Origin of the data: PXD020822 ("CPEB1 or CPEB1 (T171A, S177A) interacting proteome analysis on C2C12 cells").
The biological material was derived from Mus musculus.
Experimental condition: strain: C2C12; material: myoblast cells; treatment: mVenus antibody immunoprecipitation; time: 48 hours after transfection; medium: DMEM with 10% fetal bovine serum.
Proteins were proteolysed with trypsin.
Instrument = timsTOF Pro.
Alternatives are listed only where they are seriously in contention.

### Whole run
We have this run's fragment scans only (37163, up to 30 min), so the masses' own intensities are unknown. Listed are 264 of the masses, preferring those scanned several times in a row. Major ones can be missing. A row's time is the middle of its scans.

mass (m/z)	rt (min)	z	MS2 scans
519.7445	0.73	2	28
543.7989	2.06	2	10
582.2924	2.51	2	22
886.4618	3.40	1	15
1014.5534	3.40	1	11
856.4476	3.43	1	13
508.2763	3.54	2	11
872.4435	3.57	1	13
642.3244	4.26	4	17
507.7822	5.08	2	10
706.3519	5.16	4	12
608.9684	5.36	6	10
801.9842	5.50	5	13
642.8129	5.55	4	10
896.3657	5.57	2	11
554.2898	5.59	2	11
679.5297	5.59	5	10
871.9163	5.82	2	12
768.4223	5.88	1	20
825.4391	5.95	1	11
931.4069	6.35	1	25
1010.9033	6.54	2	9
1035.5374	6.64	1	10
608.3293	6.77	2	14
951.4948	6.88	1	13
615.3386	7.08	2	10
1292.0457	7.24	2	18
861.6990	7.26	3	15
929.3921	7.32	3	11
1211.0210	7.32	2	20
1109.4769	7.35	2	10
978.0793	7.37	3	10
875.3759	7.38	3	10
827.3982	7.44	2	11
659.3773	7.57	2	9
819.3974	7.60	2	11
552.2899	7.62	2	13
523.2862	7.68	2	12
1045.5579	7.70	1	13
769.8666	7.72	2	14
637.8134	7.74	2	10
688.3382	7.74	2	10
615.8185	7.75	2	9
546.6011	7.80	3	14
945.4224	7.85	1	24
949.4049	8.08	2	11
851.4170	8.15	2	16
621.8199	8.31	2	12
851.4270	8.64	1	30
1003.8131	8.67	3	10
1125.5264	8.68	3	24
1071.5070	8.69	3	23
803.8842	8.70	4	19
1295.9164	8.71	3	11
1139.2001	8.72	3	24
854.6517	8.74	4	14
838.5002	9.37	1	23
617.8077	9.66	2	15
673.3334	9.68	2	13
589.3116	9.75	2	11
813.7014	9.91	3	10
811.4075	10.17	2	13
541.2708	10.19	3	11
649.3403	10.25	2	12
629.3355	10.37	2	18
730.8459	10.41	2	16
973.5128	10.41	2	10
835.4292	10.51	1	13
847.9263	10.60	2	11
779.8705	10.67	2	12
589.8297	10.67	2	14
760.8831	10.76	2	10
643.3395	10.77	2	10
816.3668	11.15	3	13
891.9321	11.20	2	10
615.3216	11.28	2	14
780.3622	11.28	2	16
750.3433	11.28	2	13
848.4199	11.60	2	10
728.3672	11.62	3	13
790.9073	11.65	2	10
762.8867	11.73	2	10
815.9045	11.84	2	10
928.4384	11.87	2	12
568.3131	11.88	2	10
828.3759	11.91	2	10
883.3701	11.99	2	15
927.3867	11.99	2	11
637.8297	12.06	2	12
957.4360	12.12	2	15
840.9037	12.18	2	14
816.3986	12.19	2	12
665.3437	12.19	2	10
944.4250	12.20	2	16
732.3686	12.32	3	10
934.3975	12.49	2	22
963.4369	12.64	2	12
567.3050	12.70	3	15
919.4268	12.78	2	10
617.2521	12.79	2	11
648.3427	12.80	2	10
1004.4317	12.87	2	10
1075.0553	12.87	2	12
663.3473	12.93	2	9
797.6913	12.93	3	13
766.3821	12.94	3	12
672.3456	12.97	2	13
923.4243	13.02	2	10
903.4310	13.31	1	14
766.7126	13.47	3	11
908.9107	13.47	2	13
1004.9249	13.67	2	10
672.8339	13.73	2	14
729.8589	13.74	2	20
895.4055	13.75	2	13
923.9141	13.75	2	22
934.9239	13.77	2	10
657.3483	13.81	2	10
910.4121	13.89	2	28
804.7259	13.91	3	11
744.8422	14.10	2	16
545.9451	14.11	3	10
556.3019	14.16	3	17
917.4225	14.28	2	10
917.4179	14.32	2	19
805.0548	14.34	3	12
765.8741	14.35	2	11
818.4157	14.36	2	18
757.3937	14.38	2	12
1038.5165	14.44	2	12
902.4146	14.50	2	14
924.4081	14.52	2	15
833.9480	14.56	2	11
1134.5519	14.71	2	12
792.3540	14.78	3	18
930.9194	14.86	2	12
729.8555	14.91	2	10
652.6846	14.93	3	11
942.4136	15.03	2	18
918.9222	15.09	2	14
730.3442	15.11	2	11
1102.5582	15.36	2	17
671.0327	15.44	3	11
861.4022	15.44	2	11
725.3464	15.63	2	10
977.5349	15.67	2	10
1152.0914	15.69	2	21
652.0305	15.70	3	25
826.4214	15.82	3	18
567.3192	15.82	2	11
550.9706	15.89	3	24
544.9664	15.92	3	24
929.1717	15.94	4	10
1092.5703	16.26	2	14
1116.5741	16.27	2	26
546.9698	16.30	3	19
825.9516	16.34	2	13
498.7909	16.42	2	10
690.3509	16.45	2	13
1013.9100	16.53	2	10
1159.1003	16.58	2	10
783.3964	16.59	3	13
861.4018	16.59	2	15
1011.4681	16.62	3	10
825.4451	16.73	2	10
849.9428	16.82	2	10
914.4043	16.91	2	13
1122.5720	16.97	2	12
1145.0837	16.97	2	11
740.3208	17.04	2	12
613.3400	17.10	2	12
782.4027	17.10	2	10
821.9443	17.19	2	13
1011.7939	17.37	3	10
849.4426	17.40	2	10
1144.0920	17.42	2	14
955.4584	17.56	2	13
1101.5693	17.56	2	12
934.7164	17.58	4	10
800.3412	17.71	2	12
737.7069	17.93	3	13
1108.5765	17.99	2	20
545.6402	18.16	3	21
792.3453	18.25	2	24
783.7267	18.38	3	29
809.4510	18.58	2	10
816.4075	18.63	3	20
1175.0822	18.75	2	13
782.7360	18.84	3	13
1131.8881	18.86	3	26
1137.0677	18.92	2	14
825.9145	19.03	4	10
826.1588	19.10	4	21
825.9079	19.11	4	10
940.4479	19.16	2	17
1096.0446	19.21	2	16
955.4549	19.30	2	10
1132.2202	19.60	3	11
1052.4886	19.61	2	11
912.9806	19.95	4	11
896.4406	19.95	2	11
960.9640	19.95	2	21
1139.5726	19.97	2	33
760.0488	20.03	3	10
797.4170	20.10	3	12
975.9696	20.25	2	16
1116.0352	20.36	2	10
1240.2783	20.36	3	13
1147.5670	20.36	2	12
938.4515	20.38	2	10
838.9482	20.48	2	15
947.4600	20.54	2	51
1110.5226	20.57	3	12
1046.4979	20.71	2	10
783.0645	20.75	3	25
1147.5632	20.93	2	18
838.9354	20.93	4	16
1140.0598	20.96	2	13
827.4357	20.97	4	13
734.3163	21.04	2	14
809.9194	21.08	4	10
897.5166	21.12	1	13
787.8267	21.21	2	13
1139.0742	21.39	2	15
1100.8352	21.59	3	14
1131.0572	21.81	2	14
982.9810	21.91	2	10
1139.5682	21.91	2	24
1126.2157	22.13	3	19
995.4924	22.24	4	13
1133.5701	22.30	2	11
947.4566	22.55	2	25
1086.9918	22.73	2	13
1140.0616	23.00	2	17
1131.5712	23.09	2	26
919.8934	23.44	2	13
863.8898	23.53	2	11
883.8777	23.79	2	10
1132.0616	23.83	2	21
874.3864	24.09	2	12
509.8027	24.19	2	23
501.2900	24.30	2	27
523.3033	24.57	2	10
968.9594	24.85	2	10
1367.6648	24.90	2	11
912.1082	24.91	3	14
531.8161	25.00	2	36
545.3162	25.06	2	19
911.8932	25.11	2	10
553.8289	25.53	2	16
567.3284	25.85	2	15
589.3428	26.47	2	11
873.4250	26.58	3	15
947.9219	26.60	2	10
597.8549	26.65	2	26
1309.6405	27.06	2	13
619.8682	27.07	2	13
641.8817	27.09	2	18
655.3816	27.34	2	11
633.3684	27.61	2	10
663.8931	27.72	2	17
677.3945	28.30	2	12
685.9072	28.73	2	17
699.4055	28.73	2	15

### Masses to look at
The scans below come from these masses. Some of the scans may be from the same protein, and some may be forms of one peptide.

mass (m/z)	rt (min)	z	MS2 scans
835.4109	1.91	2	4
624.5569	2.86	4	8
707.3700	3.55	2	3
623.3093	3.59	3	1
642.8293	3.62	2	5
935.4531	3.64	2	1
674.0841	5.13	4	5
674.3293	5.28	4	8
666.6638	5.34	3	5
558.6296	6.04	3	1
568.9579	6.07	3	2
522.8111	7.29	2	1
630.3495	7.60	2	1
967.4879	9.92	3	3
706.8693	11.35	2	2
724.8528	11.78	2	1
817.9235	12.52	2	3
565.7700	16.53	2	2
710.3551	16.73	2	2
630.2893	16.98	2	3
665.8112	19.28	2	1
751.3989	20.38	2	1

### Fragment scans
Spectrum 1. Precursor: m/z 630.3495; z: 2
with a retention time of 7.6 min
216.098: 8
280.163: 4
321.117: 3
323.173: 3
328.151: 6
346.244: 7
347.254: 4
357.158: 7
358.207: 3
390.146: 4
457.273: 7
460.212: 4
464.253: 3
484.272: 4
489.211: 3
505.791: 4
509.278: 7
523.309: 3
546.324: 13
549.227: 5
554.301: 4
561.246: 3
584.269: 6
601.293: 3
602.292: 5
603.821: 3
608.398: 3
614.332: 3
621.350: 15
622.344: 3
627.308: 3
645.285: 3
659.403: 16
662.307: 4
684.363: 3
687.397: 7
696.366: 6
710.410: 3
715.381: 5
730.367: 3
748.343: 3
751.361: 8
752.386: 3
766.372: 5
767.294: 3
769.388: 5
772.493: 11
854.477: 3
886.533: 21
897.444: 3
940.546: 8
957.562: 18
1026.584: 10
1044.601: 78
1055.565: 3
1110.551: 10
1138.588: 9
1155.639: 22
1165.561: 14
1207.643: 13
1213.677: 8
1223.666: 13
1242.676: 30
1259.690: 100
Call: SQSANLLAEAKK
P(correct): 0.99
Protein: Immunoglobulin G-binding protein A (spa, P38507, Staphylococcus aureus), a common contaminant
What each peak is:
216.098: 8 b2
280.163: 4 ?
321.117: 3 ?
323.173: 3 ?
328.151: 6 ?
346.244: 7 y3
347.254: 4 ?
357.158: 7 ?
358.207: 3 ?
390.146: 4 ?
457.273: 7 y4-H2O
460.212: 4 ?
464.253: 3 ?
484.272: 4 ?
489.211: 3 ?
505.791: 4 ?
509.278: 7 ?
523.309: 3 ?
546.324: 13 y5
549.227: 5 ?
554.301: 4 ?
561.246: 3 ?
584.269: 6 b6-NH3
601.293: 3 b6
602.292: 5 ?
603.821: 3 ?
608.398: 3 ?
614.332: 3 ?
621.350: 15 parent-H2O^2
622.344: 3 ?
627.308: 3 ?
645.285: 3 ?
659.403: 16 y6
662.307: 4 ?
684.363: 3 ?
687.397: 7 ?
696.366: 6 b7-H2O
710.410: 3 ?
715.381: 5 ?
730.367: 3 ?
748.343: 3 ?
751.361: 8 ?
752.386: 3 ?
766.372: 5 ?
767.294: 3 ?
769.388: 5 ?
772.493: 11 y7
854.477: 3 ?
886.533: 21 y8
897.444: 3 ?
940.546: 8 y9-NH3
957.562: 18 y9
1026.584: 10 y10-H2O
1044.601: 78 y10
1055.565: 3 ?
1110.551: 10 ?
1138.588: 9 ?
1155.639: 22 y11-NH3
1165.561: 14 ?
1207.643: 13 ?
1213.677: 8 ?
1223.666: 13 ?
1242.676: 30 ?
1259.690: 100 parent

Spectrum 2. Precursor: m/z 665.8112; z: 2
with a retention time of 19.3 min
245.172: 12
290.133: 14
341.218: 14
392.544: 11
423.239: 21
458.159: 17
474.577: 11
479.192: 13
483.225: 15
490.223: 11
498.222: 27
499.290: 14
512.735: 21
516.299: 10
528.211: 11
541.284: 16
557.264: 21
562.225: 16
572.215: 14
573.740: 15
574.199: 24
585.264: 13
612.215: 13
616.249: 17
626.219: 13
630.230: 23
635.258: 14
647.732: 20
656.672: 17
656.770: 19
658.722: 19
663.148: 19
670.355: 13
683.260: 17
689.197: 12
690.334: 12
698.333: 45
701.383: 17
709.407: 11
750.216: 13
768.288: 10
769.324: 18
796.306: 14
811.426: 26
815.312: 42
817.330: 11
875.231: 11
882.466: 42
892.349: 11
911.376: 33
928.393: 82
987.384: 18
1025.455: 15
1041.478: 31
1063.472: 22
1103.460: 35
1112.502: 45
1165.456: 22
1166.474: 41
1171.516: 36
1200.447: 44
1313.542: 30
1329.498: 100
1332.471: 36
Call: DDPSQSANLLAEA
P(correct): 0.75
Protein: Immunoglobulin G-binding protein A (spa, P38507, Staphylococcus aureus), a common contaminant, if the peptide is right
What each peak is:
245.172: 12 ?
290.133: 14 y3
341.218: 14 internal-NLL
392.544: 11 ?
423.239: 21 ?
458.159: 17 ?
474.577: 11 ?
479.192: 13 ?
483.225: 15 ?
490.223: 11 ?
498.222: 27 ?
499.290: 14 ?
512.735: 21 ?
516.299: 10 y5
528.211: 11 ?
541.284: 16 ?
557.264: 21 ?
562.225: 16 ?
572.215: 14 ?
573.740: 15 ?
574.199: 24 ?
585.264: 13 ?
612.215: 13 ?
616.249: 17 ?
626.219: 13 ?
630.230: 23 b6
635.258: 14 ?
647.732: 20 ?
656.672: 17 ?
656.770: 19 ?
658.722: 19 ?
663.148: 19 ?
670.355: 13 ?
683.260: 17 b7-H2O
689.197: 12 ?
690.334: 12 ?
698.333: 45 ?
701.383: 17 y7
709.407: 11 ?
750.216: 13 ?
768.288: 10 ?
769.324: 18 ?
796.306: 14 ?
811.426: 26 ?
815.312: 42 b8
817.330: 11 ?
875.231: 11 ?
882.466: 42 ?
892.349: 11 ?
911.376: 33 b9-NH3
928.393: 82 b9
987.384: 18 ?
1025.455: 15 ?
1041.478: 31 b10
1063.472: 22 ?
1103.460: 35 ?
1112.502: 45 ?
1165.456: 22 ?
1166.474: 41 ?
1171.516: 36 ?
1200.447: 44 ?
1313.542: 30 ?
1329.498: 100 ?
1332.471: 36 ?

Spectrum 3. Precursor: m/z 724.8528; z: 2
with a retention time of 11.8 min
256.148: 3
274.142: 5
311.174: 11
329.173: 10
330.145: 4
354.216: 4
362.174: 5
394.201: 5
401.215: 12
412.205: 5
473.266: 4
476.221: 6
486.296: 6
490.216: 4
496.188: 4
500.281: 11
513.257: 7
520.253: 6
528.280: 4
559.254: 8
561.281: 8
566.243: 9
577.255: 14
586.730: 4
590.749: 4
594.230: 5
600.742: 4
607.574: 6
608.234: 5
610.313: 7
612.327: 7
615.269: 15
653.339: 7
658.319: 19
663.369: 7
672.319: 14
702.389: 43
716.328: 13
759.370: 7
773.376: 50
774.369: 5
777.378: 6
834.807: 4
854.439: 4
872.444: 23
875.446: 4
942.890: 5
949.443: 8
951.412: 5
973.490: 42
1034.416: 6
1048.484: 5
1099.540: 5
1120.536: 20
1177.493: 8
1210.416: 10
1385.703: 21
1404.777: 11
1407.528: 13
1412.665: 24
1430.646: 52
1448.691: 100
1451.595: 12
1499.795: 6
Call: GGTLM[Oxidation]TVTGDVEPR
P(correct): 0.99
Protein: Cleavage stimulation factor subunit 2 (Cstf2, Q8BIQ5)
What each peak is:
256.148: 3 ?
274.142: 5 ?
311.174: 11 b4-H2O
329.173: 10 ?
330.145: 4 ?
354.216: 4 ?
362.174: 5 internal-TLM[Oxidation]
394.201: 5 ?
401.215: 12 y3
412.205: 5 ?
473.266: 4 ?
476.221: 6 b5
486.296: 6 ?
490.216: 4 ?
496.188: 4 ?
500.281: 11 y4
513.257: 7 ?
520.253: 6 ?
528.280: 4 ?
559.254: 8 b6-H2O
561.281: 8 ?
566.243: 9 ?
577.255: 14 b6
586.730: 4 ?
590.749: 4 ?
594.230: 5 ?
600.742: 4 ?
607.574: 6 ?
608.234: 5 ?
610.313: 7 ?
612.327: 7 ?
615.269: 15 ?
653.339: 7 ?
658.319: 19 b7-H2O
663.369: 7 ?
672.319: 14 y6
702.389: 43 ?
716.328: 13 ?
759.370: 7 b8-H2O
773.376: 50 y7
774.369: 5 ?
777.378: 6 b8
834.807: 4 ?
854.439: 4 y8-H2O
872.444: 23 y8
875.446: 4 ?
942.890: 5 ?
949.443: 8 b10
951.412: 5 ?
973.490: 42 y9
1034.416: 6 ?
1048.484: 5 b11
1099.540: 5 ?
1120.536: 20 y10
1177.493: 8 ?
1210.416: 10 ?
1385.703: 21 ?
1404.777: 11 ?
1407.528: 13 ?
1412.665: 24 ?
1430.646: 52 ?
1448.691: 100 parent
1451.595: 12 ?
1499.795: 6 ?

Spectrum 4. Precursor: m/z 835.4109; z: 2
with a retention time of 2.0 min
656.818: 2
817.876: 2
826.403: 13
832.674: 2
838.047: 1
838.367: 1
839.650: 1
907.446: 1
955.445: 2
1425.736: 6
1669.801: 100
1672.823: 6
Call: EDGNKPGKEDGNKPGK
P(correct): 0.60
Protein: Immunoglobulin G-binding protein A (spa, P38507, Staphylococcus aureus), a common contaminant, if the peptide is right
What each peak is:
656.818: 2 ?
817.876: 2 ?
826.403: 13 b8
832.674: 2 ?
838.047: 1 ?
838.367: 1 ?
839.650: 1 ?
907.446: 1 ?
955.445: 2 b9
1425.736: 6 y14
1669.801: 100 ?
1672.823: 6 ?

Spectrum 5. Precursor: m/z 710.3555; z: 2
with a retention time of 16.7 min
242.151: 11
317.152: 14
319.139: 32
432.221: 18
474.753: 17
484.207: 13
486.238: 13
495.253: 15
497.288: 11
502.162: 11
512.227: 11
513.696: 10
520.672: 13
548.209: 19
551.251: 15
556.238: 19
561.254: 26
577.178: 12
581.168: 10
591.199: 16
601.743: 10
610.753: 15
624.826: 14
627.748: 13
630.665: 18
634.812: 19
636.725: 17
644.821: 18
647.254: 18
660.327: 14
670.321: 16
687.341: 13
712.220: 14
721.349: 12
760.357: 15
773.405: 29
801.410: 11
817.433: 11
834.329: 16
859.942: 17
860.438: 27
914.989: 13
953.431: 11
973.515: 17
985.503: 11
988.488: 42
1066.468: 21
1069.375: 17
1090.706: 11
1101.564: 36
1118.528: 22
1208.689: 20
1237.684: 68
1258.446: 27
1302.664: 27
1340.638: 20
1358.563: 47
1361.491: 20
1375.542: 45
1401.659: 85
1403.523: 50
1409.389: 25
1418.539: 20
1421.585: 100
Call: NGFIQSLKDDPSV
P(correct): 0.99
Protein: Immunoglobulin G-binding protein A (spa, P38507, Staphylococcus aureus), a common contaminant
What each peak is:
242.151: 11 ?
317.152: 14 ?
319.139: 32 b3
432.221: 18 b4
474.753: 17 ?
484.207: 13 ?
486.238: 13 y9-NH3^2
495.253: 15 ?
497.288: 11 ?
502.162: 11 ?
512.227: 11 ?
513.696: 10 ?
520.672: 13 ?
548.209: 19 ?
551.251: 15 ?
556.238: 19 ?
561.254: 26 ?
577.178: 12 ?
581.168: 10 ?
591.199: 16 ?
601.743: 10 ?
610.753: 15 ?
624.826: 14 y11^2
627.748: 13 ?
630.665: 18 ?
634.812: 19 ?
636.725: 17 ?
644.821: 18 y12-NH3^2
647.254: 18 ?
660.327: 14 y6
670.321: 16 ?
687.341: 13 ?
712.220: 14 ?
721.349: 12 ?
760.357: 15 ?
773.405: 29 y7
801.410: 11 ?
817.433: 11 ?
834.329: 16 ?
859.942: 17 ?
860.438: 27 y8
914.989: 13 ?
953.431: 11 ?
973.515: 17 ?
985.503: 11 b9-H2O
988.488: 42 y9
1066.468: 21 ?
1069.375: 17 ?
1090.706: 11 ?
1101.564: 36 y10
1118.528: 22 b10
1208.689: 20 ?
1237.684: 68 ?
1258.446: 27 ?
1302.664: 27 ?
1340.638: 20 ?
1358.563: 47 ?
1361.491: 20 ?
1375.542: 45 ?
1401.659: 85 ?
1403.523: 50 ?
1409.389: 25 ?
1418.539: 20 ?
1421.585: 100 ?

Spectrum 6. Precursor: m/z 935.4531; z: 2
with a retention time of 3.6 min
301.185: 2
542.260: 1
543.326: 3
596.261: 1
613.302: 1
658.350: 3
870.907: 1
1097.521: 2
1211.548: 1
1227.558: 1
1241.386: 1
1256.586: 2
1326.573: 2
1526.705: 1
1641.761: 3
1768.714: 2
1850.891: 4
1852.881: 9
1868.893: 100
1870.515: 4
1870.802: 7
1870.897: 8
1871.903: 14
Call: LNDAQAPKEEDN[Deamidated]NKPGK as its M+1 isotope
P(correct): 0.80
Protein: Immunoglobulin G-binding protein A (spa, P38507, Staphylococcus aureus), a common contaminant, if the peptide is right
What each peak is:
301.185: 2 y3
542.260: 1 b5
543.326: 3 y5
596.261: 1 b6-NH3
613.302: 1 b6
658.350: 3 y6
870.907: 1 ?
1097.521: 2 ?
1211.548: 1 b11
1227.558: 1 ?
1241.386: 1 ?
1256.586: 2 ?
1326.573: 2 b12
1526.705: 1 ?
1641.761: 3 y15
1768.714: 2 ?
1850.891: 4 ?
1852.881: 9 ?
1868.893: 100 parent
1870.515: 4 ?
1870.802: 7 ?
1870.897: 8 ?
1871.903: 14 ?

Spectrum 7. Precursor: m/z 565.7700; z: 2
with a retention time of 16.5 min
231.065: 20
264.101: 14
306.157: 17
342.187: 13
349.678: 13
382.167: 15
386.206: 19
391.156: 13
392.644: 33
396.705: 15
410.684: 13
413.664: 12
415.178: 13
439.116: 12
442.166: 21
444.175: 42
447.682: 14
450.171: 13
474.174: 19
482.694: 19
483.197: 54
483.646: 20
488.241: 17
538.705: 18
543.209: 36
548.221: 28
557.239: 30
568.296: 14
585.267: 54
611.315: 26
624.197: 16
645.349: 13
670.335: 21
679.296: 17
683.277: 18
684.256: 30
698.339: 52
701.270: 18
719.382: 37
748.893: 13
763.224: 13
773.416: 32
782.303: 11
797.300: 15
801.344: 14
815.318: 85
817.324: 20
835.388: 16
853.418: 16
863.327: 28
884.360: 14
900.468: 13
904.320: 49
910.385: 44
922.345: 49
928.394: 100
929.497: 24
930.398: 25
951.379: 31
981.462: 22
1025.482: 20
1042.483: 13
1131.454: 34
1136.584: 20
Call: DDPSQSANLLA
P(correct): 0.98
Protein: Immunoglobulin G-binding protein A (spa, P38507, Staphylococcus aureus), a common contaminant
What each peak is:
231.065: 20 b2
264.101: 14 ?
306.157: 17 ?
342.187: 13 ?
349.678: 13 ?
382.167: 15 ?
386.206: 19 internal-SANL
391.156: 13 ?
392.644: 33 ?
396.705: 15 ?
410.684: 13 ?
413.664: 12 ?
415.178: 13 ?
439.116: 12 ?
442.166: 21 ?
444.175: 42 ?
447.682: 14 ?
450.171: 13 ?
474.174: 19 ?
482.694: 19 ?
483.197: 54 ?
483.646: 20 ?
488.241: 17 ?
538.705: 18 ?
543.209: 36 b5
548.221: 28 ?
557.239: 30 ?
568.296: 14 ?
585.267: 54 ?
611.315: 26 ?
624.197: 16 ?
645.349: 13 ?
670.335: 21 ?
679.296: 17 ?
683.277: 18 ?
684.256: 30 b7-NH3
698.339: 52 ?
701.270: 18 b7
719.382: 37 ?
748.893: 13 ?
763.224: 13 ?
773.416: 32 ?
782.303: 11 ?
797.300: 15 b8-H2O
801.344: 14 ?
815.318: 85 b8
817.324: 20 ?
835.388: 16 ?
853.418: 16 ?
863.327: 28 ?
884.360: 14 ?
900.468: 13 y9
904.320: 49 ?
910.385: 44 b9-H2O
922.345: 49 ?
928.394: 100 b9
929.497: 24 ?
930.398: 25 ?
951.379: 31 ?
981.462: 22 ?
1025.482: 20 ?
1042.483: 13 ?
1131.454: 34 ?
1136.584: 20 ?

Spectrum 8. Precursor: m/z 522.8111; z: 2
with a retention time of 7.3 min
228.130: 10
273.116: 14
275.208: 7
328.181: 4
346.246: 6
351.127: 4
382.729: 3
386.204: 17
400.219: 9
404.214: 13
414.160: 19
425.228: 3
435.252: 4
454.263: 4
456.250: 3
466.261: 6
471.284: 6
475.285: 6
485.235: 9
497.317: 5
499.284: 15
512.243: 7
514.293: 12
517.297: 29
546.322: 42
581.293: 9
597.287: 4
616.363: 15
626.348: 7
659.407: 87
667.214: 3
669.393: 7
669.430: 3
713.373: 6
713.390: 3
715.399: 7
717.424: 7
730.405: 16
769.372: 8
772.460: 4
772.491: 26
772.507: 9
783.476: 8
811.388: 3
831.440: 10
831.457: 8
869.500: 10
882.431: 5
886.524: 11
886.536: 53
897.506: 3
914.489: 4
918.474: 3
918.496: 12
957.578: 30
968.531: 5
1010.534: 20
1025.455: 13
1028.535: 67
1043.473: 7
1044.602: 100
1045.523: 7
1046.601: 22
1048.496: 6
Against scan 1, this peptide measures about 215.08 Da lighter. Shared peaks include that scan's y3, y5, y6, y7, y8 and y9.
Call: SANLLAEAKK
P(correct): 0.90
Protein: Immunoglobulin G-binding protein A (spa, P38507, Staphylococcus aureus), a common contaminant
What each peak is:
228.130: 10 ?
273.116: 14 b3
275.208: 7 y2
328.181: 4 ?
346.246: 6 y3
351.127: 4 ?
382.729: 3 ?
386.204: 17 b4
400.219: 9 internal-AEAK
404.214: 13 ?
414.160: 19 ?
425.228: 3 ?
435.252: 4 y8-NH3^2
454.263: 4 ?
456.250: 3 ?
466.261: 6 ?
471.284: 6 ?
475.285: 6 y4
485.235: 9 ?
497.317: 5 ?
499.284: 15 b5
512.243: 7 ?
514.293: 12 parent-NH3^2
517.297: 29 ?
546.322: 42 y5
581.293: 9 ?
597.287: 4 ?
616.363: 15 ?
626.348: 7 ?
659.407: 87 y6
667.214: 3 ?
669.393: 7 ?
669.430: 3 ?
713.373: 6 ?
713.390: 3 ?
715.399: 7 ?
717.424: 7 ?
730.405: 16 ?
769.372: 8 ?
772.460: 4 ?
772.491: 26 y7
772.507: 9 ?
783.476: 8 ?
811.388: 3 ?
831.440: 10 ?
831.457: 8 ?
869.500: 10 y8-NH3
882.431: 5 ?
886.524: 11 ?
886.536: 53 y8
897.506: 3 ?
914.489: 4 ?
918.474: 3 ?
918.496: 12 ?
957.578: 30 y9
968.531: 5 ?
1010.534: 20 ?
1025.455: 13 ?
1028.535: 67 ?
1043.473: 7 ?
1044.602: 100 parent
1045.523: 7 ?
1046.601: 22 ?
1048.496: 6 ?

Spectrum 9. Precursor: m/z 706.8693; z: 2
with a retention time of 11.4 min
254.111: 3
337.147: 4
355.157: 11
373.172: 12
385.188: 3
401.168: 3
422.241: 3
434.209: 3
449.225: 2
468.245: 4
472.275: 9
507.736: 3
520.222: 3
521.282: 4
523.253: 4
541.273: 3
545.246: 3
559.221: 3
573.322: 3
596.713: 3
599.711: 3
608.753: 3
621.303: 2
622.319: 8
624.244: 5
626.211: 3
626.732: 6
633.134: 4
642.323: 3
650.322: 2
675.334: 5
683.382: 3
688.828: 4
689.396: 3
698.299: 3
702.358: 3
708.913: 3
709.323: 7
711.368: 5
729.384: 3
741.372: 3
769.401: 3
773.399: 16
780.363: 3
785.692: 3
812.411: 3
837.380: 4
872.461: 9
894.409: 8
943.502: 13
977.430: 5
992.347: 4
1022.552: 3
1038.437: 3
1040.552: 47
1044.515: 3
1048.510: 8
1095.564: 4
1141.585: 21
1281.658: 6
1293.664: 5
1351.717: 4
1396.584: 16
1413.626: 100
Call: EAATPAVAETPDIK
P(correct): 0.99
Protein: Small ribosomal subunit protein uS7 (Rps5, P97461)
What each peak is:
254.111: 3 b3-H2O
337.147: 4 ?
355.157: 11 b4-H2O
373.172: 12 b4
385.188: 3 ?
401.168: 3 ?
422.241: 3 ?
434.209: 3 ?
449.225: 2 ?
468.245: 4 internal-PAVAE
472.275: 9 y4
507.736: 3 ?
520.222: 3 ?
521.282: 4 ?
523.253: 4 b6-H2O
541.273: 3 ?
545.246: 3 ?
559.221: 3 ?
573.322: 3 y5
596.713: 3 ?
599.711: 3 ?
608.753: 3 ?
621.303: 2 ?
622.319: 8 b7-H2O
624.244: 5 ?
626.211: 3 ?
626.732: 6 ?
633.134: 4 ?
642.323: 3 ?
650.322: 2 ?
675.334: 5 ?
683.382: 3 ?
688.828: 4 ?
689.396: 3 ?
698.299: 3 ?
702.358: 3 y6
708.913: 3 ?
709.323: 7 ?
711.368: 5 b8
729.384: 3 ?
741.372: 3 ?
769.401: 3 ?
773.399: 16 y7
780.363: 3 ?
785.692: 3 ?
812.411: 3 ?
837.380: 4 ?
872.461: 9 y8
894.409: 8 ?
943.502: 13 y9
977.430: 5 ?
992.347: 4 ?
1022.552: 3 y10-H2O
1038.437: 3 ?
1040.552: 47 y10
1044.515: 3 ?
1048.510: 8 ?
1095.564: 4 ?
1141.585: 21 y11
1281.658: 6 ?
1293.664: 5 ?
1351.717: 4 ?
1396.584: 16 ?
1413.626: 100 ?

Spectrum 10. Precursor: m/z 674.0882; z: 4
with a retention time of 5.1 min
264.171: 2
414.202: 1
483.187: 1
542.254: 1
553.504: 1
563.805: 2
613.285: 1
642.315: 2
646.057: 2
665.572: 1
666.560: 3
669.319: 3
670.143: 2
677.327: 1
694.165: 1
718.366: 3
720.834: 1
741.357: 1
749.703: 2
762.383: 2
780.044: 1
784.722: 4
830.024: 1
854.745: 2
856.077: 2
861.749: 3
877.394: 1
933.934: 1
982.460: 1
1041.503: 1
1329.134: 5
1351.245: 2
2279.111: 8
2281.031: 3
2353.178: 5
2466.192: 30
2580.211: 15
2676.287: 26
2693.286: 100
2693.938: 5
Call: LNDAQAPKEEDNNKPGKEDGNKPGK
P(correct): 0.90
Protein: Immunoglobulin G-binding protein A (spa, P38507, Staphylococcus aureus), a common contaminant
What each peak is:
264.171: 2 ?
414.202: 1 b4
483.187: 1 ?
542.254: 1 b5
553.504: 1 ?
563.805: 2 y11^2
613.285: 1 b6
642.315: 2 ?
646.057: 2 ?
665.572: 1 ?
666.560: 3 ?
669.319: 3 ?
670.143: 2 ?
677.327: 1 ?
694.165: 1 ?
718.366: 3 ?
720.834: 1 ?
741.357: 1 ?
749.703: 2 ?
762.383: 2 ?
780.044: 1 ?
784.722: 4 ?
830.024: 1 ?
854.745: 2 ?
856.077: 2 ?
861.749: 3 ?
877.394: 1 ?
933.934: 1 ?
982.460: 1 ?
1041.503: 1 ?
1329.134: 5 ?
1351.245: 2 ?
2279.111: 8 ?
2281.031: 3 ?
2353.178: 5 ?
2466.192: 30 y23
2580.211: 15 y24
2676.287: 26 ?
2693.286: 100 ?
2693.938: 5 ?

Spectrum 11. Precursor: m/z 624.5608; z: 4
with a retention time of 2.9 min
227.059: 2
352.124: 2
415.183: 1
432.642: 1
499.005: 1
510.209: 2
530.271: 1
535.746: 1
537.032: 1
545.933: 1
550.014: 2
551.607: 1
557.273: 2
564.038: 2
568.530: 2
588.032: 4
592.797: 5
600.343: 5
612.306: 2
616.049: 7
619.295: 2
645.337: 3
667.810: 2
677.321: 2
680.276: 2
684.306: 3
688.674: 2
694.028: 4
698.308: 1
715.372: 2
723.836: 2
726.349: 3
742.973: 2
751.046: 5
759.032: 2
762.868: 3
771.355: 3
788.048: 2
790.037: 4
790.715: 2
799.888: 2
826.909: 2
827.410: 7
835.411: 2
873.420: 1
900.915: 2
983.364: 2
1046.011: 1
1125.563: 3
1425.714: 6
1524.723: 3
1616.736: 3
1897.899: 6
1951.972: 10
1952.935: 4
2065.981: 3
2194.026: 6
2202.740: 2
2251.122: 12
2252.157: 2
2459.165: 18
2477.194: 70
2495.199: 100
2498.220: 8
Call: EDGNKPGKEDGNKPGKEDGNKPGK
P(correct): 0.90
Protein: Immunoglobulin G-binding protein A (spa, P38507, Staphylococcus aureus), a common contaminant
What each peak is:
227.059: 2 ?
352.124: 2 ?
415.183: 1 ?
432.642: 1 ?
499.005: 1 ?
510.209: 2 ?
530.271: 1 ?
535.746: 1 b10^2
537.032: 1 ?
545.933: 1 ?
550.014: 2 ?
551.607: 1 ?
557.273: 2 y16^3
564.038: 2 ?
568.530: 2 ?
588.032: 4 ?
592.797: 5 ?
600.343: 5 y6
612.306: 2 ?
616.049: 7 ?
619.295: 2 ?
645.337: 3 ?
667.810: 2 ?
677.321: 2 ?
680.276: 2 ?
684.306: 3 ?
688.674: 2 ?
694.028: 4 y20^3
698.308: 1 b7
715.372: 2 y7
723.836: 2 ?
726.349: 3 ?
742.973: 2 ?
751.046: 5 y22^3
759.032: 2 ?
762.868: 3 ?
771.355: 3 ?
788.048: 2 ?
790.037: 4 ?
790.715: 2 ?
799.888: 2 ?
826.909: 2 ?
827.410: 7 ?
835.411: 2 y16^2
873.420: 1 ?
900.915: 2 ?
983.364: 2 ?
1046.011: 1 ?
1125.563: 3 ?
1425.714: 6 ?
1524.723: 3 ?
1616.736: 3 ?
1897.899: 6 ?
1951.972: 10 y19
1952.935: 4 ?
2065.981: 3 ?
2194.026: 6 ?
2202.740: 2 ?
2251.122: 12 y22
2252.157: 2 ?
2459.165: 18 ?
2477.194: 70 ?
2495.199: 100 parent
2498.220: 8 ?

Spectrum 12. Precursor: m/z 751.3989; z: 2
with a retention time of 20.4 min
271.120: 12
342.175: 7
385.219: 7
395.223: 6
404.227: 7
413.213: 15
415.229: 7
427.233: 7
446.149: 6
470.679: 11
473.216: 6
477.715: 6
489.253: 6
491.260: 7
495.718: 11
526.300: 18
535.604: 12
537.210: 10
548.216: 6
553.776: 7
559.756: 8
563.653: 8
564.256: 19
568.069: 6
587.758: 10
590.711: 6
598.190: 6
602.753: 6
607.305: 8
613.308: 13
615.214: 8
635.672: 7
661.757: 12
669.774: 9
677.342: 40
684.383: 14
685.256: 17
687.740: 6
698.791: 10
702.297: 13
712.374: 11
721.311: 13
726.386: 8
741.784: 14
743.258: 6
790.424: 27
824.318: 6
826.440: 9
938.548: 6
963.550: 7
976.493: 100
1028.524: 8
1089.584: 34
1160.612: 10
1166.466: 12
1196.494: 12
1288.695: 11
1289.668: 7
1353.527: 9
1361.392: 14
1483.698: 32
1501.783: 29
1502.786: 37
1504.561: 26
Call: VNQAIWLLC[Carbamidomethyl]TGAR
P(correct): 0.99
Protein: Small ribosomal subunit protein uS7 (Rps5, P97461)
What each peak is:
271.120: 12 ?
342.175: 7 b3
385.219: 7 a4
395.223: 6 ?
404.227: 7 y4
413.213: 15 b4
415.229: 7 ?
427.233: 7 internal-NQAI
446.149: 6 ?
470.679: 11 ?
473.216: 6 ?
477.715: 6 ?
489.253: 6 ?
491.260: 7 ?
495.718: 11 ?
526.300: 18 b5
535.604: 12 ?
537.210: 10 ?
548.216: 6 ?
553.776: 7 ?
559.756: 8 ?
563.653: 8 ?
564.256: 19 y5
568.069: 6 ?
587.758: 10 ?
590.711: 6 ?
598.190: 6 ?
602.753: 6 ?
607.305: 8 ?
613.308: 13 ?
615.214: 8 ?
635.672: 7 ?
661.757: 12 ?
669.774: 9 ?
677.342: 40 y6
684.383: 14 a6
685.256: 17 ?
687.740: 6 ?
698.791: 10 ?
702.297: 13 ?
712.374: 11 b6
721.311: 13 ?
726.386: 8 ?
741.784: 14 ?
743.258: 6 ?
790.424: 27 y7
824.318: 6 ?
826.440: 9 ?
938.548: 6 b8
963.550: 7 ?
976.493: 100 y8
1028.524: 8 ?
1089.584: 34 y9
1160.612: 10 y10
1166.466: 12 ?
1196.494: 12 ?
1288.695: 11 y11
1289.668: 7 ?
1353.527: 9 ?
1361.392: 14 ?
1483.698: 32 ?
1501.783: 29 ?
1502.786: 37 ?
1504.561: 26 ?

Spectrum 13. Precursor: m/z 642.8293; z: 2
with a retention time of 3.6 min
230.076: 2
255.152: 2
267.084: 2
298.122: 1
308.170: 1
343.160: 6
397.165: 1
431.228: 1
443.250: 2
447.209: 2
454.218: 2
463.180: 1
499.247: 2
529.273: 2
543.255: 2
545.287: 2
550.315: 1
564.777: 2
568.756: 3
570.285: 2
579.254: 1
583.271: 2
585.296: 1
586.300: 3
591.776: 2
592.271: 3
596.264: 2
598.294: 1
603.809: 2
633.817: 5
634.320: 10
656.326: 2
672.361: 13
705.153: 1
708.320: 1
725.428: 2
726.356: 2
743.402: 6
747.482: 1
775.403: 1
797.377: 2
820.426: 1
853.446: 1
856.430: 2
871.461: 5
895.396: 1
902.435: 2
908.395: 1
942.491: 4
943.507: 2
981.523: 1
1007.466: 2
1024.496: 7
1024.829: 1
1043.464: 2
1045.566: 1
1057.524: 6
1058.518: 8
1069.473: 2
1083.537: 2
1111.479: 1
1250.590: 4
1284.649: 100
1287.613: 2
Call: LNDAQAPKADNK
P(correct): 0.99
Protein: Immunoglobulin G-binding protein A (spa, P38507, Staphylococcus aureus), a common contaminant
What each peak is:
230.076: 2 ?
255.152: 2 ?
267.084: 2 ?
298.122: 1 ?
308.170: 1 ?
343.160: 6 b3
397.165: 1 b4-NH3
431.228: 1 ?
443.250: 2 ?
447.209: 2 ?
454.218: 2 ?
463.180: 1 ?
499.247: 2 ?
529.273: 2 y10^2
543.255: 2 ?
545.287: 2 ?
550.315: 1 ?
564.777: 2 ?
568.756: 3 ?
570.285: 2 ?
579.254: 1 ?
583.271: 2 ?
585.296: 1 ?
586.300: 3 y11^2
591.776: 2 ?
592.271: 3 ?
596.264: 2 b6-NH3
598.294: 1 ?
603.809: 2 ?
633.817: 5 parent-H2O^2
634.320: 10 parent-NH3^2
656.326: 2 ?
672.361: 13 y6
705.153: 1 ?
708.320: 1 ?
725.428: 2 ?
726.356: 2 ?
743.402: 6 y7
747.482: 1 ?
775.403: 1 ?
797.377: 2 ?
820.426: 1 b8-H2O
853.446: 1 y8-H2O
856.430: 2 ?
871.461: 5 y8
895.396: 1 ?
902.435: 2 ?
908.395: 1 ?
942.491: 4 y9
943.507: 2 ?
981.523: 1 ?
1007.466: 2 b10-NH3
1024.496: 7 b10
1024.829: 1 ?
1043.464: 2 ?
1045.566: 1 ?
1057.524: 6 y10
1058.518: 8 ?
1069.473: 2 ?
1083.537: 2 ?
1111.479: 1 ?
1250.590: 4 ?
1284.649: 100 parent
1287.613: 2 ?

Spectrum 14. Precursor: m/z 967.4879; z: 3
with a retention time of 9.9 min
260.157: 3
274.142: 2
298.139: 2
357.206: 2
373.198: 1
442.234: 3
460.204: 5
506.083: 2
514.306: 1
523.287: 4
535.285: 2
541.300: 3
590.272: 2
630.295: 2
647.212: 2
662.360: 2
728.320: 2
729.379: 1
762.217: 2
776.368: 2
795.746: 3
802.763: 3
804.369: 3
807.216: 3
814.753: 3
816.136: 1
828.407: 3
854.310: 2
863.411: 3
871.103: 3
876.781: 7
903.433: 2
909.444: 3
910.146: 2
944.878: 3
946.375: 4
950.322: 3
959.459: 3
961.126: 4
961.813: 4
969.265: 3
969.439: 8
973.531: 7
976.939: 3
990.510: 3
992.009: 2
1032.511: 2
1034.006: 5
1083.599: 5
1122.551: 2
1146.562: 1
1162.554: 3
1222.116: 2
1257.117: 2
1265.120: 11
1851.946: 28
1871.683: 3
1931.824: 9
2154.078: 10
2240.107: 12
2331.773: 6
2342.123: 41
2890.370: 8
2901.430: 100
Call: SSVVSVTSSSQPVTC[Carbamidomethyl]NVAHPATNTKVDK
P(correct): 0.90
What each peak is:
260.157: 3 ?
274.142: 2 b3
298.139: 2 ?
357.206: 2 ?
373.198: 1 ?
442.234: 3 b5-H2O
460.204: 5 ?
506.083: 2 ?
514.306: 1 ?
523.287: 4 ?
535.285: 2 ?
541.300: 3 b6-H2O
590.272: 2 ?
630.295: 2 ?
647.212: 2 ?
662.360: 2 ?
728.320: 2 ?
729.379: 1 b8-H2O
762.217: 2 ?
776.368: 2 ?
795.746: 3 ?
802.763: 3 ?
804.369: 3 ?
807.216: 3 ?
814.753: 3 ?
816.136: 1 ?
828.407: 3 y15^2
854.310: 2 ?
863.411: 3 ?
871.103: 3 ?
876.781: 7 ?
903.433: 2 b10-H2O
909.444: 3 ?
910.146: 2 ?
944.878: 3 ?
946.375: 4 ?
950.322: 3 ?
959.459: 3 ?
961.126: 4 ?
961.813: 4 parent-NH3^3
969.265: 3 ?
969.439: 8 ?
973.531: 7 y9
976.939: 3 ?
990.510: 3 y18^2
992.009: 2 ?
1032.511: 2 ?
1034.006: 5 y19^2
1083.599: 5 ?
1122.551: 2 ?
1146.562: 1 b12
1162.554: 3 y22-H2O^2
1222.116: 2 ?
1257.117: 2 ?
1265.120: 11 ?
1851.946: 28 y17
1871.683: 3 ?
1931.824: 9 ?
2154.078: 10 y20
2240.107: 12 ?
2331.773: 6 ?
2342.123: 41 y22
2890.370: 8 ?
2901.430: 100 ?

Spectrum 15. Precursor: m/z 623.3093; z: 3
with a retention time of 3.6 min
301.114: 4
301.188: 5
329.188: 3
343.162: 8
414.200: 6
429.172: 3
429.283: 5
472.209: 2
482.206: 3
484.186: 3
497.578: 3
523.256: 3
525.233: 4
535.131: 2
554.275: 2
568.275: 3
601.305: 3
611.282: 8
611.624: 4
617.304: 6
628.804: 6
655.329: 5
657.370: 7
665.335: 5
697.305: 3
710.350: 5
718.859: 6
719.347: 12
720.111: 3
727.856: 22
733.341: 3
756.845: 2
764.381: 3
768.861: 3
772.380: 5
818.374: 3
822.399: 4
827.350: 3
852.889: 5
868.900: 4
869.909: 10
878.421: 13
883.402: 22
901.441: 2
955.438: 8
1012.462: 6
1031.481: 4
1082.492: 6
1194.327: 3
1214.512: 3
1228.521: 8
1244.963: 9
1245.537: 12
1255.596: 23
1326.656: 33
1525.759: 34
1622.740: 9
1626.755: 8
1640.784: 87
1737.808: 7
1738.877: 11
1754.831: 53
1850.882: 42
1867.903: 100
Against scan 10, the neutral mass is about 825.42 Da lighter. The peaks in common include scan 10's b4. Shifted by that mass: scan 10's y23 to 1640.784 (y15 here), y24 to 1754.831 (y16 here).
Call: LNDAQAPKEEDNNKPGK
P(correct): 0.99
Protein: Immunoglobulin G-binding protein A (spa, P38507, Staphylococcus aureus), a common contaminant
What each peak is:
301.114: 4 internal-NDA
301.188: 5 y3
329.188: 3 y6^2
343.162: 8 b3
414.200: 6 b4
429.172: 3 internal-NDAQ
429.283: 5 y4
472.209: 2 ?
482.206: 3 ?
484.186: 3 ?
497.578: 3 ?
523.256: 3 ?
525.233: 4 b5-NH3
535.131: 2 ?
554.275: 2 ?
568.275: 3 ?
601.305: 3 ?
611.282: 8 ?
611.624: 4 ?
617.304: 6 parent-H2O^3
628.804: 6 ?
655.329: 5 y12-NH3^2
657.370: 7 y6
665.335: 5 ?
697.305: 3 ?
710.350: 5 b7
718.859: 6 y13-H2O^2
719.347: 12 y13-NH3^2
720.111: 3 ?
727.856: 22 y13^2
733.341: 3 ?
756.845: 2 ?
764.381: 3 ?
768.861: 3 ?
772.380: 5 ?
818.374: 3 ?
822.399: 4 ?
827.350: 3 ?
852.889: 5 b16-NH3^2
868.900: 4 ?
869.909: 10 ?
878.421: 13 ?
883.402: 22 ?
901.441: 2 y8
955.438: 8 ?
1012.462: 6 y9-H2O
1031.481: 4 ?
1082.492: 6 ?
1194.327: 3 ?
1214.512: 3 ?
1228.521: 8 ?
1244.963: 9 ?
1245.537: 12 ?
1255.596: 23 ?
1326.656: 33 y12
1525.759: 34 y14
1622.740: 9 ?
1626.755: 8 ?
1640.784: 87 y15
1737.808: 7 y16-NH3
1738.877: 11 ?
1754.831: 53 y16
1850.882: 42 ?
1867.903: 100 ?

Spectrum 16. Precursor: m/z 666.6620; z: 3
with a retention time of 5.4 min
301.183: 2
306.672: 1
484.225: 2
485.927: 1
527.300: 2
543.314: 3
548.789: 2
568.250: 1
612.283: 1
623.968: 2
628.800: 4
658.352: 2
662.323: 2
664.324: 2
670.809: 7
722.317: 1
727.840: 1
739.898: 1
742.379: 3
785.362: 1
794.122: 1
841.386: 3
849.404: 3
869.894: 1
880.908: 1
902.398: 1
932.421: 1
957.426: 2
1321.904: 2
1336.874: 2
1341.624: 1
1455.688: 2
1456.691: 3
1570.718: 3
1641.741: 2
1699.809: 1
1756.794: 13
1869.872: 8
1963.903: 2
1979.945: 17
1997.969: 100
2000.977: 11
Call: KLNDAQ[Deamidated]APKEEDNN[Deamidated]KPGK
P(correct): 0.30
Could also be: KLN[Deamidated]DAQAPKEEDNN[Deamidated]KPGK (0.25); KLNDAQ[Deamidated]APKEEDN[Deamidated]NKPGK (0.25); KLN[Deamidated]DAQAPKEEDN[Deamidated]NKPGK (0.15)
Localization is not certain.
Protein: Immunoglobulin G-binding protein A (spa, P38507, Staphylococcus aureus), a common contaminant
What each peak is (top candidate):
301.183: 2 y3
306.672: 1 ?
484.225: 2 ?
485.927: 1 ?
527.300: 2 ?
543.314: 3 ?
548.789: 2 b10^2
568.250: 1 ?
612.283: 1 ?
623.968: 2 y17^3
628.800: 4 y11^2
658.352: 2 y6
662.323: 2 ?
664.324: 2 y12^2
670.809: 7 b12^2
722.317: 1 ?
727.840: 1 b13^2
739.898: 1 ?
742.379: 3 b7
785.362: 1 b14^2
794.122: 1 ?
841.386: 3 ?
849.404: 3 b15^2
869.894: 1 y16-H2O^2
880.908: 1 ?
902.398: 1 ?
932.421: 1 ?
957.426: 2 ?
1321.904: 2 ?
1336.874: 2 ?
1341.624: 1 ?
1455.688: 2 ?
1456.691: 3 y13
1570.718: 3 ?
1641.741: 2 ?
1699.809: 1 ?
1756.794: 13 y16
1869.872: 8 y17
1963.903: 2 ?
1979.945: 17 ?
1997.969: 100 parent
2000.977: 11 ?

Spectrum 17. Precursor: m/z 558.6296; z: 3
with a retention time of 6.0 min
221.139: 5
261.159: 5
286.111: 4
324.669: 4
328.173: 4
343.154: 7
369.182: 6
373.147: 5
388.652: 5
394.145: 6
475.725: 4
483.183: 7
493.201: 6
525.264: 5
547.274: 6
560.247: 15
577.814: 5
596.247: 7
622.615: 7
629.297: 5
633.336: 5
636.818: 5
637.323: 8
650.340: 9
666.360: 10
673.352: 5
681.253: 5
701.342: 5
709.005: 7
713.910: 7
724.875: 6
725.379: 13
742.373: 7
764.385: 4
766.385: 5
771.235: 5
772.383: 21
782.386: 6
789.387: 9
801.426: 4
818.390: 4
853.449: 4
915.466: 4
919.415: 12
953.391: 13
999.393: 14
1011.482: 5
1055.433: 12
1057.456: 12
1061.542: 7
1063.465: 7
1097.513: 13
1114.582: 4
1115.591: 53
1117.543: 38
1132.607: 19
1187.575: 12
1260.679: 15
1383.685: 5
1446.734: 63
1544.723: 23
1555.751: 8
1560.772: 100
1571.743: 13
Relative to scan 13, this peptide measures about 389.22 Da heavier. Shifted by that mass: scan 13's y7 to 1132.607 (y10 here), y8 to 1260.679 (y11 here), y10 to 1446.734 (y13 here).
Call: LNDAQAPKADNKFNK
P(correct): 0.80
Protein: Immunoglobulin G-binding protein A (spa, P38507, Staphylococcus aureus), a common contaminant, if the peptide is right
What each peak is:
221.139: 5 ?
261.159: 5 y2
286.111: 4 ?
324.669: 4 ?
328.173: 4 ?
343.154: 7 ?
369.182: 6 ?
373.147: 5 ?
388.652: 5 ?
394.145: 6 ?
475.725: 4 ?
483.183: 7 ?
493.201: 6 ?
525.264: 5 ?
547.274: 6 ?
560.247: 15 ?
577.814: 5 ?
596.247: 7 ?
622.615: 7 ?
629.297: 5 ?
633.336: 5 y5-NH3
636.818: 5 ?
637.323: 8 ?
650.340: 9 ?
666.360: 10 y12^2
673.352: 5 ?
681.253: 5 ?
701.342: 5 ?
709.005: 7 ?
713.910: 7 ?
724.875: 6 ?
725.379: 13 ?
742.373: 7 ?
764.385: 4 b14^2
766.385: 5 ?
771.235: 5 ?
772.383: 21 y14-NH3^2
782.386: 6 ?
789.387: 9 ?
801.426: 4 ?
818.390: 4 ?
853.449: 4 ?
915.466: 4 ?
919.415: 12 ?
953.391: 13 ?
999.393: 14 ?
1011.482: 5 ?
1055.433: 12 ?
1057.456: 12 ?
1061.542: 7 ?
1063.465: 7 ?
1097.513: 13 ?
1114.582: 4 y10-H2O
1115.591: 53 y10-NH3
1117.543: 38 ?
1132.607: 19 y10
1187.575: 12 ?
1260.679: 15 y11
1383.685: 5 ?
1446.734: 63 y13
1544.723: 23 ?
1555.751: 8 ?
1560.772: 100 y14
1571.743: 13 ?

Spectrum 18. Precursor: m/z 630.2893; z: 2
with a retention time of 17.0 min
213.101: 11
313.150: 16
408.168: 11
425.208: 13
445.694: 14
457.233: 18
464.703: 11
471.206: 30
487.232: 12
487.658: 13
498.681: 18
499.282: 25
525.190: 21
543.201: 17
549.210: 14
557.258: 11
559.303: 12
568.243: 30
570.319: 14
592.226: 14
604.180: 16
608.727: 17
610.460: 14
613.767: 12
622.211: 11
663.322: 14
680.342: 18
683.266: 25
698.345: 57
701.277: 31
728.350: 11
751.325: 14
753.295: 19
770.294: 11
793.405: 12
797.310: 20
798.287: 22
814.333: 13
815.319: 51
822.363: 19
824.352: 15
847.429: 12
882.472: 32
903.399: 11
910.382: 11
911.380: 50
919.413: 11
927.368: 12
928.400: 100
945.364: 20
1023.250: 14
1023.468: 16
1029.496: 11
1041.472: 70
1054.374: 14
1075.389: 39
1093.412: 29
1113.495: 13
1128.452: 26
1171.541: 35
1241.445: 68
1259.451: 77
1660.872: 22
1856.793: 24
Against scan 7, the neutral mass is about 129.04 Da heavier. Recurring here: scan 7's b5, b7, b8 and b9.
Call: DDPSQSANLLAE
P(correct): 0.90
Protein: Immunoglobulin G-binding protein A (spa, P38507, Staphylococcus aureus), a common contaminant
What each peak is:
213.101: 11 ?
313.150: 16 internal-PSQ
408.168: 11 ?
425.208: 13 ?
445.694: 14 ?
457.233: 18 ?
464.703: 11 ?
471.206: 30 ?
487.232: 12 ?
487.658: 13 ?
498.681: 18 ?
499.282: 25 ?
525.190: 21 b5-H2O
543.201: 17 b5
549.210: 14 ?
557.258: 11 ?
559.303: 12 y5
568.243: 30 ?
570.319: 14 ?
592.226: 14 ?
604.180: 16 ?
608.727: 17 ?
610.460: 14 ?
613.767: 12 ?
622.211: 11 ?
663.322: 14 ?
680.342: 18 ?
683.266: 25 b7-H2O
698.345: 57 ?
701.277: 31 b7
728.350: 11 ?
751.325: 14 ?
753.295: 19 ?
770.294: 11 ?
793.405: 12 ?
797.310: 20 b8-H2O
798.287: 22 b8-NH3
814.333: 13 ?
815.319: 51 b8
822.363: 19 ?
824.352: 15 ?
847.429: 12 ?
882.472: 32 ?
903.399: 11 ?
910.382: 11 b9-H2O
911.380: 50 b9-NH3
919.413: 11 ?
927.368: 12 ?
928.400: 100 b9
945.364: 20 ?
1023.250: 14 ?
1023.468: 16 b10-H2O
1029.496: 11 ?
1041.472: 70 b10
1054.374: 14 ?
1075.389: 39 ?
1093.412: 29 ?
1113.495: 13 ?
1128.452: 26 ?
1171.541: 35 ?
1241.445: 68 ?
1259.451: 77 ?
1660.872: 22 ?
1856.793: 24 ?

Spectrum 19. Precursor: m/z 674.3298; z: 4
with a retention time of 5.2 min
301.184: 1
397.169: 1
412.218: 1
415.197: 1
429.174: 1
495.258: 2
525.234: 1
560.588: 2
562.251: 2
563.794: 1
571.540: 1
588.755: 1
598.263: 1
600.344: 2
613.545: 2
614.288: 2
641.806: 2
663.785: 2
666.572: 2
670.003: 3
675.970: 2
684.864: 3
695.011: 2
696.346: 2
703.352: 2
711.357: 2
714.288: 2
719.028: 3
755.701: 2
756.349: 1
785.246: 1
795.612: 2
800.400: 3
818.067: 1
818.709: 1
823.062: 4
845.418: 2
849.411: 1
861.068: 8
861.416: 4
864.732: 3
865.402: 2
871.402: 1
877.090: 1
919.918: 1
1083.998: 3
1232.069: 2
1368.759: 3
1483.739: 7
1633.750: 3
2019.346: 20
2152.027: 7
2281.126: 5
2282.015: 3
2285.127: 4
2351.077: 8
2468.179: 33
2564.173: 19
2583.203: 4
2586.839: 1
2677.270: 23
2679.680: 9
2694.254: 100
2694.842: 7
Call: LNDAQAPKEEDN[Deamidated]NKPGKEDGNKPGK
P(correct): 0.50
Could also be: LN[Deamidated]DAQAPKEEDNNKPGKEDGNKPGK (0.15); LNDAQ[Deamidated]APKEEDNNKPGKEDGNKPGK (0.05); LNDAQAPKEEDNNKPGKEDGNKPGK as its M+1 isotope (0.05)
Protein: Immunoglobulin G-binding protein A (spa, P38507, Staphylococcus aureus), a common contaminant, if the peptide is right
What each peak is (top candidate):
301.184: 1 y3
397.169: 1 b4-NH3
412.218: 1 ?
415.197: 1 ?
429.174: 1 ?
495.258: 2 y14^3
525.234: 1 b5-NH3
560.588: 2 ?
562.251: 2 ?
563.794: 1 y11^2
571.540: 1 ?
588.755: 1 ?
598.263: 1 ?
600.344: 2 y6
613.545: 2 ?
614.288: 2 ?
641.806: 2 ?
663.785: 2 b12^2
666.572: 2 ?
670.003: 3 ?
675.970: 2 ?
684.864: 3 y13^2
695.011: 2 ?
696.346: 2 ?
703.352: 2 ?
711.357: 2 ?
714.288: 2 ?
719.028: 3 ?
755.701: 2 ?
756.349: 1 ?
785.246: 1 ?
795.612: 2 ?
800.400: 3 ?
818.067: 1 ?
818.709: 1 ?
823.062: 4 y23^3
845.418: 2 ?
849.411: 1 ?
861.068: 8 y24^3
861.416: 4 ?
864.732: 3 ?
865.402: 2 ?
871.402: 1 ?
877.090: 1 ?
919.918: 1 y17-H2O^2
1083.998: 3 ?
1232.069: 2 ?
1368.759: 3 ?
1483.739: 7 y14
1633.750: 3 ?
2019.346: 20 ?
2152.027: 7 ?
2281.126: 5 y21
2282.015: 3 ?
2285.127: 4 ?
2351.077: 8 ?
2468.179: 33 ?
2564.173: 19 y24-NH3
2583.203: 4 ?
2586.839: 1 ?
2677.270: 23 ?
2679.680: 9 ?
2694.254: 100 ?
2694.842: 7 ?

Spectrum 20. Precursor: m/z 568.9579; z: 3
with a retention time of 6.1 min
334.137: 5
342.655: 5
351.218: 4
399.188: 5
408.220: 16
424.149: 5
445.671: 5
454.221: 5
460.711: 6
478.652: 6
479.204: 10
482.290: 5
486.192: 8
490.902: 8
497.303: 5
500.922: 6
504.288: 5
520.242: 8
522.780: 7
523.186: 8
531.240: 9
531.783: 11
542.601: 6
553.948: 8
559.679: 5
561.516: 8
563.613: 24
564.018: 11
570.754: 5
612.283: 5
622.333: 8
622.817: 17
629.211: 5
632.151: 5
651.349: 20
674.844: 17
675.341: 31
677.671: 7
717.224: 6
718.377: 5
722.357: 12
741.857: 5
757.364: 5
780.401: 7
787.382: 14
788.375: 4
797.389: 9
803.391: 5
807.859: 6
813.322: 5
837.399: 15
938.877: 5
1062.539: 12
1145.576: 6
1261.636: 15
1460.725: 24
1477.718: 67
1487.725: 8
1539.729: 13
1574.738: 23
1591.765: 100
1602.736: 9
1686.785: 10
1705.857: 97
Call: LNESQAPKADN[Deamidated]KFNK
P(correct): 0.80
Could also be: LNESQAPKADNKFN[Deamidated]K (0.10)
Localization is not certain.
Protein: Immunoglobulin G-binding protein A (spa, P38507, Staphylococcus aureus), a common contaminant
What each peak is (top candidate):
334.137: 5 ?
342.655: 5 ?
351.218: 4 ?
399.188: 5 ?
408.220: 16 y3
424.149: 5 ?
445.671: 5 ?
454.221: 5 ?
460.711: 6 ?
478.652: 6 ?
479.204: 10 ?
482.290: 5 ?
486.192: 8 ?
490.902: 8 ?
497.303: 5 ?
500.922: 6 ?
504.288: 5 ?
520.242: 8 ?
522.780: 7 y9-H2O^2
523.186: 8 ?
531.240: 9 ?
531.783: 11 y9^2
542.601: 6 ?
553.948: 8 ?
559.679: 5 ?
561.516: 8 ?
563.613: 24 ?
564.018: 11 ?
570.754: 5 ?
612.283: 5 ?
622.333: 8 y11-H2O^2
622.817: 17 y11-NH3^2
629.211: 5 ?
632.151: 5 ?
651.349: 20 y5
674.844: 17 y12^2
675.341: 31 ?
677.671: 7 ?
717.224: 6 ?
718.377: 5 ?
722.357: 12 b7-H2O
741.857: 5 ?
757.364: 5 ?
780.401: 7 ?
787.382: 14 y14-H2O^2
788.375: 4 ?
797.389: 9 ?
803.391: 5 ?
807.859: 6 ?
813.322: 5 ?
837.399: 15 y7
938.877: 5 ?
1062.539: 12 y9
1145.576: 6 ?
1261.636: 15 y11
1460.725: 24 y13-NH3
1477.718: 67 y13
1487.725: 8 ?
1539.729: 13 ?
1574.738: 23 y14-NH3
1591.765: 100 y14
1602.736: 9 ?
1686.785: 10 ?
1705.857: 97 ?

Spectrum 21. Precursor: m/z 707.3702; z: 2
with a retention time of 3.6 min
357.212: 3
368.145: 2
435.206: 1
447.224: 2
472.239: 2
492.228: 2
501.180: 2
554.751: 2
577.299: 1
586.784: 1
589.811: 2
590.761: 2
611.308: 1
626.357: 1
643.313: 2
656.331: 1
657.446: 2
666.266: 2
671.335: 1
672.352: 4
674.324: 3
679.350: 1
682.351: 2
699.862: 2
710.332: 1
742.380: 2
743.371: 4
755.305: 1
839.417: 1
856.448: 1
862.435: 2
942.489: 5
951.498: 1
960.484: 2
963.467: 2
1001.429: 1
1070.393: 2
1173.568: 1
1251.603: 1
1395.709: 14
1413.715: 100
Call: KLN[Deamidated]DAQAPKADNK
P(correct): 0.80
Protein: Immunoglobulin G-binding protein A (spa, P38507, Staphylococcus aureus), a common contaminant, if the peptide is right
What each peak is:
357.212: 3 b3
368.145: 2 ?
435.206: 1 ?
447.224: 2 y4
472.239: 2 b4
492.228: 2 ?
501.180: 2 ?
554.751: 2 ?
577.299: 1 b11^2
586.784: 1 y11^2
589.811: 2 ?
590.761: 2 ?
611.308: 1 ?
626.357: 1 ?
643.313: 2 y12^2
656.331: 1 ?
657.446: 2 ?
666.266: 2 ?
671.335: 1 b6
672.352: 4 ?
674.324: 3 ?
679.350: 1 ?
682.351: 2 ?
699.862: 2 ?
710.332: 1 ?
742.380: 2 b7
743.371: 4 ?
755.305: 1 ?
839.417: 1 b8
856.448: 1 ?
862.435: 2 ?
942.489: 5 y9
951.498: 1 ?
960.484: 2 ?
963.467: 2 ?
1001.429: 1 ?
1070.393: 2 ?
1173.568: 1 ?
1251.603: 1 ?
1395.709: 14 ?
1413.715: 100 ?

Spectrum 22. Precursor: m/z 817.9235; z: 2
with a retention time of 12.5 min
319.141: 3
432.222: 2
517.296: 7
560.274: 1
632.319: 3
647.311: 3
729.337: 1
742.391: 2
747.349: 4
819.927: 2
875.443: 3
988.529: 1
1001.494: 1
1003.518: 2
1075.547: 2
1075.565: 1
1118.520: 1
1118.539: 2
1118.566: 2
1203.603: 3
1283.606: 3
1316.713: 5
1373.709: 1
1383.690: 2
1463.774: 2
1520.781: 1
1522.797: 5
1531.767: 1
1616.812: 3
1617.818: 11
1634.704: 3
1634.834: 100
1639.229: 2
Against scan 5, this peptide measures about 215.14 Da heavier. Shared peaks include that scan's b3, b4 and b10. Moved by the same mass: scan 5's y6 to 875.443 (y8 here), y7 to 988.529 (y9 here), y8 to 1075.565 (y10 here), y9 to 1203.603 (y11 here), y10 to 1316.713 (y12 here).
Call: NGFIQSLKDDPSVSK
P(correct): 0.99
Protein: Immunoglobulin G-binding protein A (spa, P38507, Staphylococcus aureus), a common contaminant
What each peak is:
319.141: 3 b3
432.222: 2 b4
517.296: 7 y5
560.274: 1 b5
632.319: 3 y6
647.311: 3 b6
729.337: 1 y7-H2O
742.391: 2 b7-H2O
747.349: 4 y7
819.927: 2 ?
875.443: 3 y8
988.529: 1 y9
1001.494: 1 ?
1003.518: 2 b9
1075.547: 2 ?
1075.565: 1 y10
1118.520: 1 ?
1118.539: 2 b10
1118.566: 2 ?
1203.603: 3 y11
1283.606: 3 ?
1316.713: 5 y12
1373.709: 1 ?
1383.690: 2 b13-H2O
1463.774: 2 y13
1520.781: 1 y14
1522.797: 5 ?
1531.767: 1 ?
1616.812: 3 ?
1617.818: 11 ?
1634.704: 3 ?
1634.834: 100 parent
1639.229: 2 ?

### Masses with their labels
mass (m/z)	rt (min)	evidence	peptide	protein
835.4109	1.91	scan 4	EDGNKPGKEDGNKPGK (uncertain)	spa of Staphylococcus aureus, a contaminant, if the peptide is right
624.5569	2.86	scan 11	EDGNKPGKEDGNKPGKEDGNKPGK	spa of Staphylococcus aureus, a contaminant
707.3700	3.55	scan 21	KLN[Deamidated]DAQAPKADNK (uncertain)	spa of Staphylococcus aureus, a contaminant, if the peptide is right
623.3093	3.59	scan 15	LNDAQAPKEEDNNKPGK	spa of Staphylococcus aureus, a contaminant
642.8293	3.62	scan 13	LNDAQAPKADNK	spa of Staphylococcus aureus, a contaminant
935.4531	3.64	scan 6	LNDAQAPKEEDN[Deamidated]NKPGK as its M+1 isotope (uncertain)	spa of Staphylococcus aureus, a contaminant, if the peptide is right
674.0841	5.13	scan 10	LNDAQAPKEEDNNKPGKEDGNKPGK	spa of Staphylococcus aureus, a contaminant
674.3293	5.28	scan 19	LNDAQAPKEEDN[Deamidated]NKPGKEDGNKPGK (only a guess)	spa of Staphylococcus aureus, a contaminant, if the peptide is right
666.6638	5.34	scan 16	KLNDAQ[Deamidated]APKEEDNN[Deamidated]KPGK (site uncertain)	spa of Staphylococcus aureus, a contaminant
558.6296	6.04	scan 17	LNDAQAPKADNKFNK (uncertain)	spa of Staphylococcus aureus, a contaminant, if the peptide is right
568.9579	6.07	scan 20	LNESQAPKADN[Deamidated]KFNK (site uncertain)	spa of Staphylococcus aureus, a contaminant
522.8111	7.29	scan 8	SANLLAEAKK	spa of Staphylococcus aureus, a contaminant
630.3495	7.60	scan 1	SQSANLLAEAKK	spa of Staphylococcus aureus, a contaminant
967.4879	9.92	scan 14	SSVVSVTSSSQPVTC[Carbamidomethyl]NVAHPATNTKVDK	-
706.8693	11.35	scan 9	EAATPAVAETPDIK	Rps5
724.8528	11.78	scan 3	GGTLM[Oxidation]TVTGDVEPR	Cstf2
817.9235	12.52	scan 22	NGFIQSLKDDPSVSK	spa of Staphylococcus aureus, a contaminant
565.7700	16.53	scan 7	DDPSQSANLLA	spa of Staphylococcus aureus, a contaminant
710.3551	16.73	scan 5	NGFIQSLKDDPSV	spa of Staphylococcus aureus, a contaminant
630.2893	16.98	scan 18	DDPSQSANLLAE	spa of Staphylococcus aureus, a contaminant
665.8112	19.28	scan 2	DDPSQSANLLAEA (uncertain)	spa of Staphylococcus aureus, a contaminant, if the peptide is right
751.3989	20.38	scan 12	VNQAIWLLC[Carbamidomethyl]TGAR	Rps5

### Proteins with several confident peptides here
- Scans 1, 5, 7, 8, 10, 11, 13, 15, 16, 18, 20 and 22: 12 peptides of Immunoglobulin G-binding protein A (spa, P38507, Staphylococcus aureus), a common contaminant. These scans cover residues 189-218, 262-273, 297-311, 319-344 and 377-400 of its 508 residues. Scans 2, 4, 6, 17, 19 and 21 may belong here too.
- Scans 9 and 12: 2 peptides of Small ribosomal subunit protein uS7 (Rps5, P97461). These scans cover residues 5-18 and 147-159 of its 204 residues.